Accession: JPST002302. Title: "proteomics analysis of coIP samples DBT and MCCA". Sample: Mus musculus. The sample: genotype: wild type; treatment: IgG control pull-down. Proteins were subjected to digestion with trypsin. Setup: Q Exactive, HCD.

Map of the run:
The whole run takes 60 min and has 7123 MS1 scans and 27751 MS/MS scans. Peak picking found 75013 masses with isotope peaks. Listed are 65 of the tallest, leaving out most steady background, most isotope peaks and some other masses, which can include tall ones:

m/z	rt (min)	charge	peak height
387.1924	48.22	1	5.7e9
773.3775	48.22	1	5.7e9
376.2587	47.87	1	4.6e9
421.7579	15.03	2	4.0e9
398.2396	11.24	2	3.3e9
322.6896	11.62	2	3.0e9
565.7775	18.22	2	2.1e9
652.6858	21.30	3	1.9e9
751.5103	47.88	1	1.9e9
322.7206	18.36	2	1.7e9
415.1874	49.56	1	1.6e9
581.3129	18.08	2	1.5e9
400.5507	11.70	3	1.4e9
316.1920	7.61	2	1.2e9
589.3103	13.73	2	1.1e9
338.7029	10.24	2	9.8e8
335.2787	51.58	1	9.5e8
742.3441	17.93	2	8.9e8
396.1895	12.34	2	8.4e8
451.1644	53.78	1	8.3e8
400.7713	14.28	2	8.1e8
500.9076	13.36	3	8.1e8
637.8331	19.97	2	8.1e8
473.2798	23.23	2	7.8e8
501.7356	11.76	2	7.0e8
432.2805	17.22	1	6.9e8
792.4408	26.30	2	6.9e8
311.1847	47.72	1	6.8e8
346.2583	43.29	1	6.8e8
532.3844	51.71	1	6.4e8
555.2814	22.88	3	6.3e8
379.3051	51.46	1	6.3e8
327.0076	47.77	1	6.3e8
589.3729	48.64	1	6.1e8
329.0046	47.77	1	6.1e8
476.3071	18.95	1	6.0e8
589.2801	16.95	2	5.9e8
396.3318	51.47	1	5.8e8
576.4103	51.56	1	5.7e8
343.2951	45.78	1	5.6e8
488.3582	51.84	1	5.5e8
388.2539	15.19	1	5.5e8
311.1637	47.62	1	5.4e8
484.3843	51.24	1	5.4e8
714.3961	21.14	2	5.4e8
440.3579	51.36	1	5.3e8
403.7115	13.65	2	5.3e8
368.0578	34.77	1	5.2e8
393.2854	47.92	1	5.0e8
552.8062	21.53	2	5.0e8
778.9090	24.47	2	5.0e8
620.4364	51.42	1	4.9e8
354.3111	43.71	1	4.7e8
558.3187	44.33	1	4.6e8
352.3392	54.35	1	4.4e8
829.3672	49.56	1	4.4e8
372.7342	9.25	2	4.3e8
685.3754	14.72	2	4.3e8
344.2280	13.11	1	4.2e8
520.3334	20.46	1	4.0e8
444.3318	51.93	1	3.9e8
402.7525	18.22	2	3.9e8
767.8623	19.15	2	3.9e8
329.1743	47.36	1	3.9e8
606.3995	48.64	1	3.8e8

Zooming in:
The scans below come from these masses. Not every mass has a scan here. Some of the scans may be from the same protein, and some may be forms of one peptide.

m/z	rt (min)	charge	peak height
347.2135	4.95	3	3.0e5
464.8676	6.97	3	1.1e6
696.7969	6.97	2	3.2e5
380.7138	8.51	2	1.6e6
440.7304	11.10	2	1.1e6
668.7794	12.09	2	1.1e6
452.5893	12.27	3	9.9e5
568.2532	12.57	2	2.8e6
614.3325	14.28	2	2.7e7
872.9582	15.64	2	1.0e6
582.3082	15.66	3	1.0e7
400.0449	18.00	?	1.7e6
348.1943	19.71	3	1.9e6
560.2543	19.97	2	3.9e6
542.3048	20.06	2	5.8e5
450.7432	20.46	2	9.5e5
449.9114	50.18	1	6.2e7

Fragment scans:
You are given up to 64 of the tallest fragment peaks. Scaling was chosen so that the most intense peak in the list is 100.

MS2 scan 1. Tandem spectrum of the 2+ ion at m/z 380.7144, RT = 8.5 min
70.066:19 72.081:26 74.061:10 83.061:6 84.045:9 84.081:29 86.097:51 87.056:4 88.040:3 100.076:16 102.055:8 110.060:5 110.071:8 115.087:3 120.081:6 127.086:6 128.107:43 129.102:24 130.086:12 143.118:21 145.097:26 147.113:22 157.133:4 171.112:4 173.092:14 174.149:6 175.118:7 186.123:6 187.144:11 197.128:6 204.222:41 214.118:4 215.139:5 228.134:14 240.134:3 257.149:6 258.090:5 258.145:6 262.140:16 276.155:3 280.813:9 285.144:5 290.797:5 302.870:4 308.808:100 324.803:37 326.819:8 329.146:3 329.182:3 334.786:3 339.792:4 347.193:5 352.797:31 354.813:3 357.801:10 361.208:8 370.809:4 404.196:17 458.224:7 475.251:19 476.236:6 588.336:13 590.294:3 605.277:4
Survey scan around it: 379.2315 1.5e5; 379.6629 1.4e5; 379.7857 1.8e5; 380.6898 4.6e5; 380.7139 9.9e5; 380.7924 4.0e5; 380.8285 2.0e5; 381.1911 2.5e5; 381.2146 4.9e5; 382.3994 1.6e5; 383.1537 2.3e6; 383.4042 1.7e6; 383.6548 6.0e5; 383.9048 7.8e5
Sequence: ATLNVDK, confident
Source protein: a variant or close relative of Immunoglobulin heavy variable V1-42 (Ighv1-42, A0A0A6YY38)
Explained peaks: 86.097 L/I immonium, 84.081 K-NH3 immonium, 72.081 V immonium, 145.097 a2, 129.102 y1-H2O, 147.113 y1, 475.251 y4, 262.140 y2, 173.092 b2, 588.336 y5, 130.086 y1-NH3, 74.061 T immonium, 361.208 y3, 458.224 y4-NH3, 87.056 N immonium, 329.146 NVD internal, 329.182 TLN internal, 88.040 D immonium

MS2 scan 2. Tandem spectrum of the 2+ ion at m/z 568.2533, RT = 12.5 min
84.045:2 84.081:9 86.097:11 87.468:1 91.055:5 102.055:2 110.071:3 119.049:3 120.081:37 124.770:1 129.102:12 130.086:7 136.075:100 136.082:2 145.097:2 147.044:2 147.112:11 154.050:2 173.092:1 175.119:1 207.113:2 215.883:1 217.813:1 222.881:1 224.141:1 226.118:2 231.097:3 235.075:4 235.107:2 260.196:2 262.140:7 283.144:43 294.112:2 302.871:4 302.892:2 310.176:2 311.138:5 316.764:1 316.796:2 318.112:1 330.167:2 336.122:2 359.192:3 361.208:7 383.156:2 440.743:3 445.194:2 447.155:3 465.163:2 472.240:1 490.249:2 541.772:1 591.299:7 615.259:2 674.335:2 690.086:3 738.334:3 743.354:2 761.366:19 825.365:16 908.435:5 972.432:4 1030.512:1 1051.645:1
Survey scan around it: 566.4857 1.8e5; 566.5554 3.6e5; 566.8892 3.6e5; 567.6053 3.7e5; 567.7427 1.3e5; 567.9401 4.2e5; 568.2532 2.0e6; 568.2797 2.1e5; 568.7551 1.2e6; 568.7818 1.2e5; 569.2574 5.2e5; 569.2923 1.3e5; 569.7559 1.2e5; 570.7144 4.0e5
Sequence: YFSM(ox)TEVDK, confident
Source protein: Arginase-1 (Arg1, Q61176)
Explained peaks: 136.075 Y immonium, 283.144 a2, 120.081 F immonium, 761.366 y7-CH4SO, 825.365 y7, 129.102 y1-H2O, 147.112 y1, 84.081 K-NH3 immonium, 262.140 y2, 130.086 y1-NH3, 361.208 y3, 591.299 y5, 311.138 b2, 908.435 y8-CH4SO, 972.432 y8, 235.075 SM(ox) internal, 231.097 TE internal, 738.334 y6, 235.107 FS internal, 465.163 SM(ox)TE internal, 674.335 y6-CH4SO, 330.167 TEV internal, 490.249 y4, 207.113 FS-CO internal, 336.122 SM(ox)T internal, 84.045 E-H2O immonium, 445.194 TEVD internal, 102.055 E immonium, 472.240 y4-H2O, 318.112 SM(ox)T-H2O internal

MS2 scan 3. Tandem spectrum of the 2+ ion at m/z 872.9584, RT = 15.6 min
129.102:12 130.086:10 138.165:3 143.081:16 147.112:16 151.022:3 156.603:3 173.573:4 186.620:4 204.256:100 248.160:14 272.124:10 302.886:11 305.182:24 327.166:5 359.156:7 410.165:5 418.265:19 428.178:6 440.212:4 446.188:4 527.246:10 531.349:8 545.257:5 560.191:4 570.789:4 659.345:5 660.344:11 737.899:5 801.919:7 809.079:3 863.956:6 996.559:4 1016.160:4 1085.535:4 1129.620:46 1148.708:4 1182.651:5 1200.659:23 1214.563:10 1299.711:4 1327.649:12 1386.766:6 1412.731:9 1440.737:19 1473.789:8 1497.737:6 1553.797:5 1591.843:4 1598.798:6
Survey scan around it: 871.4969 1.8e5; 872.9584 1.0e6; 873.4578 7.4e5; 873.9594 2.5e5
Sequence: AAESSVAPSREELLGTK, confident
Source protein: Small ribosomal subunit protein mS35 (Mrps35, Q8BJZ4)
Explained peaks: 1129.620 y10, 305.182 y3, 1200.659 y11, 1440.737 b14, 418.265 y4, 147.112 y1, 143.081 b2, 248.160 y2, 129.102 y1-H2O, 1327.649 b13, 130.086 y1-NH3, 272.124 b3, 1214.563 b12, 527.246 b6-H2O, 1412.731 a14, 1473.789 y14, 531.349 y5, 801.919 y15^2, 359.156 b4, 1598.798 b16, 428.178 b5-H2O, 863.956 precursor-H2O^2, 1386.766 y13, 1182.651 y11-H2O, 545.257 b6, 446.188 b5

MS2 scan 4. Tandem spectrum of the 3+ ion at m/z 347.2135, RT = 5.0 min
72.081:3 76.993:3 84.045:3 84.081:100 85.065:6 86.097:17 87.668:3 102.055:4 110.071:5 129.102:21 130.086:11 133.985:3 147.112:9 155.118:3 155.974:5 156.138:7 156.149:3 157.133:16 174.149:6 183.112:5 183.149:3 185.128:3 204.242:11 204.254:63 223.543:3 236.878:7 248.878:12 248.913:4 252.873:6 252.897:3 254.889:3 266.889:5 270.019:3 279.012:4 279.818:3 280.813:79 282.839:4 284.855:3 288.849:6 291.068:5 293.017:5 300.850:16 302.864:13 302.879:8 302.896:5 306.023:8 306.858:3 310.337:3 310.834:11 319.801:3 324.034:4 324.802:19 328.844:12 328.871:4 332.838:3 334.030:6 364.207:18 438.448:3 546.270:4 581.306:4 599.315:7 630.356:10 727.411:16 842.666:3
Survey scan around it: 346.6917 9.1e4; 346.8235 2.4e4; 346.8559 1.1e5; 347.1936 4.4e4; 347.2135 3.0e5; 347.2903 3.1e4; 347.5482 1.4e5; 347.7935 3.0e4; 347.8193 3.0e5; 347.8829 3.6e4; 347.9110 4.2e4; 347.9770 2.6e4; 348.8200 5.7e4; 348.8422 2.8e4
Sequence: KALPPRTEK, probable
Source protein: Small ribosomal subunit protein mS35 (Mrps35, Q8BJZ4)
Explained peaks: 84.081 K-NH3 immonium, 129.102 y1-H2O, 364.207 y6^2, 86.097 L/I immonium, 727.411 y6, 130.086 y1-NH3, 630.356 y5, 147.112 y1, 183.112 b2-NH3, 102.055 E immonium, 84.045 E-H2O immonium

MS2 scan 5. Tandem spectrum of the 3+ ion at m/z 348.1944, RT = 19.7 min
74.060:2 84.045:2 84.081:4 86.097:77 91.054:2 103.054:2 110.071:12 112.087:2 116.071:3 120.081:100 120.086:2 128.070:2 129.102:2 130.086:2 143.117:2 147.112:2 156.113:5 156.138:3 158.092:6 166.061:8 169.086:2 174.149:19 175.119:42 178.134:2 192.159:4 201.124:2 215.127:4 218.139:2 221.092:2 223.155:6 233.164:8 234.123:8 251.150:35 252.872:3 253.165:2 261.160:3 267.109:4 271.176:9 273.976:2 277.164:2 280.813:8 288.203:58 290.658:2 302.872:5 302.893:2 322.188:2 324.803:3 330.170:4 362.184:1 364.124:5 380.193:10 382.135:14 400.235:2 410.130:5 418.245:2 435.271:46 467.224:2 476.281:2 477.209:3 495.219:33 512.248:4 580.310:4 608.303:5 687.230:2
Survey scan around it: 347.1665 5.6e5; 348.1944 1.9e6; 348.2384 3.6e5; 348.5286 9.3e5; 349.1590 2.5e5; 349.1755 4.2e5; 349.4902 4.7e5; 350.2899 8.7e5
Sequence: LHEDIFLR, confident
Source protein: Aminoacylase-1 (Acy1, Q99JW2)
Explained peaks: 120.081 F immonium, 86.097 L/I immonium, 288.203 y2, 435.271 y3, 175.119 y1, 251.150 b2, 495.219 b4, 382.135 HED internal, 110.071 H immonium, 380.193 b3, 271.176 y2-NH3, 233.164 IF-CO internal, 158.092 y1-NH3, 223.155 a2, 608.303 b5, 364.124 HED-H2O internal, 580.310 a5, 267.109 HE internal, 477.209 b4-H2O, 261.160 IF internal, 84.045 E-H2O immonium, 218.139 y3^2, 418.245 y3-NH3, 467.224 a4, 112.087 R-NH3 immonium, 362.184 b3-H2O

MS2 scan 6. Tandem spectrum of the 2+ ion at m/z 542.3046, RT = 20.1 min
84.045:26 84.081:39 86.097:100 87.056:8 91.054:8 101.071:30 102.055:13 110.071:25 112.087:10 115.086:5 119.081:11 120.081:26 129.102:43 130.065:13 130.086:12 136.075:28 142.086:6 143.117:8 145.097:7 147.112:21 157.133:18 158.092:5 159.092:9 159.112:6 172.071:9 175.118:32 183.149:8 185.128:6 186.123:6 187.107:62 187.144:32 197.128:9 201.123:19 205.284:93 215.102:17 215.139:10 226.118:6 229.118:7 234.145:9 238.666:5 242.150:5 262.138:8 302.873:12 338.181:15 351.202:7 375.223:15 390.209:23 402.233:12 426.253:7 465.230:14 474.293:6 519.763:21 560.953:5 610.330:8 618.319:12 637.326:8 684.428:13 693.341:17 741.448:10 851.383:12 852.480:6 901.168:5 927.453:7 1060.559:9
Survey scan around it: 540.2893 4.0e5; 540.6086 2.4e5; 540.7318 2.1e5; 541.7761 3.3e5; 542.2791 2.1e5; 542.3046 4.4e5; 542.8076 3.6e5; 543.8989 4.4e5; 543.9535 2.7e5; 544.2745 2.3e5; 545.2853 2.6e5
Sequence: DVQGPLVLDK, confident
Source protein: Complex I intermediate-associated protein 30, mitochondrial (Ndufaf1, Q9CWX2)
Explained peaks: 86.097 L/I immonium, 187.107 a2, 129.102 y1-H2O, 84.081 K-NH3 immonium, 101.071 Q immonium, 84.045 Q-NH3 immonium, 147.112 y1, 215.102 b2, 375.223 y3, 684.428 y6, 130.086 y1-NH3, 741.448 y7, 262.138 y2, 426.253 y8-H2O^2, 474.293 y4, 852.480 y8-NH3

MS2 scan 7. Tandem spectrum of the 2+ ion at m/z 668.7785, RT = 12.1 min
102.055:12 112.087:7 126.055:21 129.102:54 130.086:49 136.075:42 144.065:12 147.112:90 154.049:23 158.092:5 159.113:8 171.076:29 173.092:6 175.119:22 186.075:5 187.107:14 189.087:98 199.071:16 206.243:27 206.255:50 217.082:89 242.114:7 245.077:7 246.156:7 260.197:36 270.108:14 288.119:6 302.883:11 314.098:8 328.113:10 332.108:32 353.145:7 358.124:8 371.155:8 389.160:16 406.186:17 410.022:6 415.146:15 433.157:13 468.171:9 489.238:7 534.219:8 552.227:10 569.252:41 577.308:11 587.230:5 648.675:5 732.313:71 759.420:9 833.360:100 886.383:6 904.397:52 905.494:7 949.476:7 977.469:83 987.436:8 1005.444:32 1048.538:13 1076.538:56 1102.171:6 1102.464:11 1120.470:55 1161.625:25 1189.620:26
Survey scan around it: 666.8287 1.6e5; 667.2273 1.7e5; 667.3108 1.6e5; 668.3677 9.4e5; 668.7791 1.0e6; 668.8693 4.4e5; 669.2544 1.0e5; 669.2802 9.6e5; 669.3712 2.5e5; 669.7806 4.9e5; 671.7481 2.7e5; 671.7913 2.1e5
Sequence: SEDTATYYC(cam)AR, confident
Source protein: Immunoglobulin heavy variable 5-16 (Ighv5-16, A0A0B4J1P4)
Explained peaks: 833.360 y6, 189.087 a2, 217.082 b2, 732.313 y5, 1120.470 y9, 904.397 y7, 136.075 Y immonium, 569.252 y4, 1005.444 y8, 332.108 b3, 175.119 y1, 406.186 y3, 389.160 y3-NH3, 199.071 b2-H2O, 415.146 b4-H2O, 270.108 DTA-H2O internal, 433.157 b4, 102.055 E immonium, 1102.464 y9-H2O, 552.227 y4-NH3, 987.436 y8-H2O, 314.098 b3-H2O, 246.156 y2, 112.087 R-NH3 immonium, 245.077 ED internal, 173.092 TA internal, 886.383 y7-H2O, 288.119 DTA internal, 158.092 y1-NH3, 587.230 b6-H2O

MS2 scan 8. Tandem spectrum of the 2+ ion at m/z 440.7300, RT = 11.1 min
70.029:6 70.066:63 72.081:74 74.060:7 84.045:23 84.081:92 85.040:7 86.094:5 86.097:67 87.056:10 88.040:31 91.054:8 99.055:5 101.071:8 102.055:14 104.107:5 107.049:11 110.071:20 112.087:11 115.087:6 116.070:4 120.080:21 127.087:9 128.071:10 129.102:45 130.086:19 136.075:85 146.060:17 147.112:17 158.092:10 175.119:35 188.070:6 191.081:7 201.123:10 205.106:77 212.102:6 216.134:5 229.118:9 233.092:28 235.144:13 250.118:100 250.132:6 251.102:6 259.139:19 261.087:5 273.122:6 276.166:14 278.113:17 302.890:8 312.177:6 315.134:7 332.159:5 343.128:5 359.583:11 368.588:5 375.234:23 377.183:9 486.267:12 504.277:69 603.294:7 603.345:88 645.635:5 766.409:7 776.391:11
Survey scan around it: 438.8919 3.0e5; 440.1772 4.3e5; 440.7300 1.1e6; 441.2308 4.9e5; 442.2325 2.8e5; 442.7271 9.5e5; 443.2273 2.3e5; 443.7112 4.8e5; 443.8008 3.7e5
Sequence: NYVEVTR, confident
Source protein: Metaxin-1 (Mtx1, P47802)
Explained peaks: 250.118 a2, 603.345 y5, 136.075 Y immonium, 72.081 V immonium, 504.277 y4, 175.119 y1, 84.045 E-H2O immonium, 375.234 y3, 259.139 y2-NH3, 278.113 b2, 102.055 E immonium, 276.166 y2, 486.267 y4-H2O, 112.087 R-NH3 immonium, 201.123 VT internal, 87.056 a1, 158.092 y1-NH3, 377.183 b3, 229.118 VE internal, 766.409 y6, 74.060 T immonium, 261.087 b2-NH3

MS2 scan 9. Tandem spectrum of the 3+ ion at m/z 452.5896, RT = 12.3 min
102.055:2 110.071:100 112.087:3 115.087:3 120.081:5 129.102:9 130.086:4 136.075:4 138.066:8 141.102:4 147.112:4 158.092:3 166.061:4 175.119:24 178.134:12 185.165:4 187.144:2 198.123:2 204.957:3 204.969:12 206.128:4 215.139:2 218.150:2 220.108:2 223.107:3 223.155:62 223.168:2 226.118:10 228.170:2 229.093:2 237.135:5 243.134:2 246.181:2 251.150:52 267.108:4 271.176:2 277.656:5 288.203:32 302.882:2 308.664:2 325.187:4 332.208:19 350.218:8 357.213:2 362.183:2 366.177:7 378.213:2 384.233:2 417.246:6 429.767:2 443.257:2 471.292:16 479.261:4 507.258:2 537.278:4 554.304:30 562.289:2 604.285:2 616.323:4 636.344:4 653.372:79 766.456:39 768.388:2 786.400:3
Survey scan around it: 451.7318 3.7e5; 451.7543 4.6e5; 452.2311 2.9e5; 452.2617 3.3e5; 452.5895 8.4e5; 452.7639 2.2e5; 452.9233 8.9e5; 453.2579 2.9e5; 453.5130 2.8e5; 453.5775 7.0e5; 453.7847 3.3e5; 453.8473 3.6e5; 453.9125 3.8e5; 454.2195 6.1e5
Sequence: KVLEDNSVPQVK, likely
Source protein: Pyruvate dehydrogenase E1 component subunit beta, mitochondrial (Pdhb, Q9D051), if the peptide is right
Explained peaks: 471.292 y4, 129.102 y1-H2O, 147.112 y1, 130.086 y1-NH3, 786.400 b7, 246.181 y2, 102.055 E immonium, 228.170 b2, 357.213 y3-NH3, 768.388 b7-H2O

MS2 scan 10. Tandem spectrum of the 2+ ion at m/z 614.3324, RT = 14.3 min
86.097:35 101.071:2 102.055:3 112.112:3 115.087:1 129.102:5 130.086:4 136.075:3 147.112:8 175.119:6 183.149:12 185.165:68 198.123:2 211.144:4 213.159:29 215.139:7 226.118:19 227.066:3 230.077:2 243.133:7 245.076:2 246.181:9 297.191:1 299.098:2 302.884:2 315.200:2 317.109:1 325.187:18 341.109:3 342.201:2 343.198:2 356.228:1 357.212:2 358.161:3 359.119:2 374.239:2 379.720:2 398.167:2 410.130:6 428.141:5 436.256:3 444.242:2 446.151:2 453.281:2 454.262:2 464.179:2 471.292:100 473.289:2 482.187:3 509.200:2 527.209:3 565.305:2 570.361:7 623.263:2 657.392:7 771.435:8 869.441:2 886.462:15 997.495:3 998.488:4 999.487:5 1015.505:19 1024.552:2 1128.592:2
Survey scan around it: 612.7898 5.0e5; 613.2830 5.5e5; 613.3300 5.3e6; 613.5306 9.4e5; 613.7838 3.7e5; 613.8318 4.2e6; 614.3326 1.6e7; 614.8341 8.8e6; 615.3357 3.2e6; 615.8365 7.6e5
Sequence: VLEDNSVPQVK, confident
Source protein: Pyruvate dehydrogenase E1 component subunit beta, mitochondrial (Pdhb, Q9D051)
Explained peaks: 471.292 y4, 185.165 a2, 86.097 L/I immonium, 213.159 b2, 226.118 PQ internal, 1015.505 y9, 325.187 VPQ internal, 886.462 y8, 246.181 y2, 771.435 y7, 147.112 y1, 243.133 LE internal, 570.361 y5, 657.392 y6, 215.139 LE-CO internal, 129.102 y1-H2O, 130.086 y1-NH3, 997.495 y9-H2O, 341.109 EDN-H2O internal, 358.161 LED internal, 102.055 E immonium, 227.066 ED-H2O internal, 374.239 y3, 869.441 y8-NH3, 299.098 DNS-H2O internal, 357.212 y3-NH3, 1128.592 y10, 453.281 y4-H2O, 342.201 b3, 101.071 Q immonium, 446.151 EDNS internal, 198.123 PQ-CO internal, 245.076 ED internal, 359.119 EDN internal, 454.262 y4-NH3, 230.077 DN internal, 356.228 y3-H2O, 317.109 DNS internal

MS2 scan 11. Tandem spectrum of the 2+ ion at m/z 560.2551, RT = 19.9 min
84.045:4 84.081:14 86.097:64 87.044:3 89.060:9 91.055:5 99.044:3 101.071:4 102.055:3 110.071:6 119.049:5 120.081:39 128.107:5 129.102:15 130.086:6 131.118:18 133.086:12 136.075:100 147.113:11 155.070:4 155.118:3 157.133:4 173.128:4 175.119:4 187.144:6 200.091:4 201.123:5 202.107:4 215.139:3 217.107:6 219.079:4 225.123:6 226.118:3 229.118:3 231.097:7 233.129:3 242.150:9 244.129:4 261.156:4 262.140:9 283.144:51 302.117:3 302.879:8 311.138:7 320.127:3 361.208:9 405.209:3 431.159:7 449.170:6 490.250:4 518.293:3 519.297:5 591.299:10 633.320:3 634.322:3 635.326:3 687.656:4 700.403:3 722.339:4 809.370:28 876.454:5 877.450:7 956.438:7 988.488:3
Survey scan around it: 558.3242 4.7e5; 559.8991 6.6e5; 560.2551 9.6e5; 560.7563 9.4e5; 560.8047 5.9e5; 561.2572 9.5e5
Compared with scan 2, the neutral mass is about 16.00 Da lighter. Recurring here: that scan's b2, y1, y2, y3, y4 and y5. Moved by the same mass: scan 2's y6 to 722.339, y7 to 809.370, y8 to 956.438.
Sequence: YFSMTEVDK, confident
Source protein: Arginase-1 (Arg1, Q61176)
Explained peaks: 136.075 Y immonium, 283.144 a2, 120.081 F immonium, 809.370 y7, 129.102 y1-H2O, 84.081 K-NH3 immonium, 147.113 y1, 591.299 y5, 262.140 y2, 361.208 y3, 311.138 b2, 231.097 TE internal, 956.438 y8, 130.086 y1-NH3, 449.170 SMTE internal, 201.123 EV-CO internal, 84.045 E-H2O immonium, 490.250 y4, 219.079 SM internal, 722.339 y6, 244.129 y2-H2O, 320.127 SMT internal, 102.055 E immonium, 302.117 SMT-H2O internal, 229.118 EV internal

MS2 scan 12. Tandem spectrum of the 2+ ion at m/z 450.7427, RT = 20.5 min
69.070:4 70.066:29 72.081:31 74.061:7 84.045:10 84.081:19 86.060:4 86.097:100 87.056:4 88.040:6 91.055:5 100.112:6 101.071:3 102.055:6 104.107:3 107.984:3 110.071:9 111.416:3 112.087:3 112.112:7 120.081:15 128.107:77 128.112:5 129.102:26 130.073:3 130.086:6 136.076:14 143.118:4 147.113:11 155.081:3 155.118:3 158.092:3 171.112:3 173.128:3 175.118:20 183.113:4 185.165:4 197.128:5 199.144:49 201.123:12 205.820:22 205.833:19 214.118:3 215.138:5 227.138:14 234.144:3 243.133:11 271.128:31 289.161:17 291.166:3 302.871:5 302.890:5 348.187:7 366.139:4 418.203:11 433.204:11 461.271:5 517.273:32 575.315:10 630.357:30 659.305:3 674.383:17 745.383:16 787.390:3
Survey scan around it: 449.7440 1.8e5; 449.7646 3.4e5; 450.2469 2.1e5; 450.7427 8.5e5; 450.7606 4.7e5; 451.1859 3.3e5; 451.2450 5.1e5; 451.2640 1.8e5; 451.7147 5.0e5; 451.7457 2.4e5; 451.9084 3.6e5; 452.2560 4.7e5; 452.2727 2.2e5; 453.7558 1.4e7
Sequence: (ac)-VELVENR, confident
Source protein: Inhibitor of growth protein 1 (Ing1, Q9QXV3)
Explained peaks: 86.097 L/I immonium, 517.273 y4, 72.081 V immonium, 271.128 b2, 630.357 y5, 175.118 y1, 289.161 y2, 418.203 y3, 243.133 a2, 84.045 E-H2O immonium, 102.055 E immonium, 87.056 N immonium, 112.087 R-NH3 immonium, 158.092 y1-NH3

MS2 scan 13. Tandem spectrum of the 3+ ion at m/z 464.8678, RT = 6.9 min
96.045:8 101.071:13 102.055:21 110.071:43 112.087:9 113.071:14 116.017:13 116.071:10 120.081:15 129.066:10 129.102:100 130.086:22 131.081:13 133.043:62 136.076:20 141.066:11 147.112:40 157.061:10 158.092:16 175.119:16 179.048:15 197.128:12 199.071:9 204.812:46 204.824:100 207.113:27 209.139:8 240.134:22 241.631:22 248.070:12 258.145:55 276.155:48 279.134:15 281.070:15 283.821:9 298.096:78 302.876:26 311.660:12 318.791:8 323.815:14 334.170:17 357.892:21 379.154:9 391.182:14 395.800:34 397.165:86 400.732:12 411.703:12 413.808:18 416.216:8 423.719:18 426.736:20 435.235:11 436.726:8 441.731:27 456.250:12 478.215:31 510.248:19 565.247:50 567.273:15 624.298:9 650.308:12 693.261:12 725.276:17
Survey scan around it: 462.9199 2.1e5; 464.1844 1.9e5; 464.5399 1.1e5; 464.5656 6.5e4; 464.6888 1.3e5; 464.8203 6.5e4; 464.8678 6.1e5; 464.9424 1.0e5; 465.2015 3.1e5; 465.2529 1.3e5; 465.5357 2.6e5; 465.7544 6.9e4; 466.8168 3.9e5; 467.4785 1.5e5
Sequence: C(cam)HVIGTC(cam)SSDEK, confident
Source protein: Prostaglandin reductase-3 (Ptgr3, Q8BGC4)
Explained peaks: 129.102 y1-H2O, 397.165 b3, 298.096 b2, 133.043 a1, 258.145 y2-H2O, 565.247 y5, 276.155 y2, 110.071 H immonium, 147.112 y1, 478.215 y4, 130.086 y1-NH3, 102.055 E immonium, 510.248 b4, 725.276 y6, 567.273 b5, 391.182 y3, 650.308 b6-H2O, 379.154 b3-H2O

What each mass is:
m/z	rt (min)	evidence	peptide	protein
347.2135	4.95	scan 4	KALPPRTEK	Mrps35
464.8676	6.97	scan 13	C(cam)HVIGTC(cam)SSDEK	Ptgr3
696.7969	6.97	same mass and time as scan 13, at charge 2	C(cam)HVIGTC(cam)SSDEK	Ptgr3
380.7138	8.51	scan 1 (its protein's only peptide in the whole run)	ATLNVDK	a variant or close relative of Ighv1-42 (rests on one peptide)
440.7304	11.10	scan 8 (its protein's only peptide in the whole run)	NYVEVTR	Mtx1 (rests on one peptide)
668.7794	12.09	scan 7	SEDTATYYC(cam)AR	Ighv5-16
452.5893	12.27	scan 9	KVLEDNSVPQVK (uncertain)	Pdhb, if the peptide is right
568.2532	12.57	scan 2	YFSM(ox)TEVDK	Arg1
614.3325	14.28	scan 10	VLEDNSVPQVK	Pdhb
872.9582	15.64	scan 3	AAESSVAPSREELLGTK	Mrps35
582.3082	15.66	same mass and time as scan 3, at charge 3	AAESSVAPSREELLGTK	Mrps35
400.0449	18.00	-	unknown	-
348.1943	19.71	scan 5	LHEDIFLR	Acy1
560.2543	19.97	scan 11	YFSMTEVDK	Arg1
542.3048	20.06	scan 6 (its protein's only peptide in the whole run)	DVQGPLVLDK	Ndufaf1 (rests on one peptide)
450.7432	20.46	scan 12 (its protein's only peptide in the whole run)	(ac)-VELVENR	Ing1 (rests on one peptide)
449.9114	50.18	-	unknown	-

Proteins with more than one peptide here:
- Scans 3 and 4: 2 peptides of Small ribosomal subunit protein mS35 (Mrps35, Q8BJZ4). These scans cover residues 48-56 and 268-284 of its 320 residues.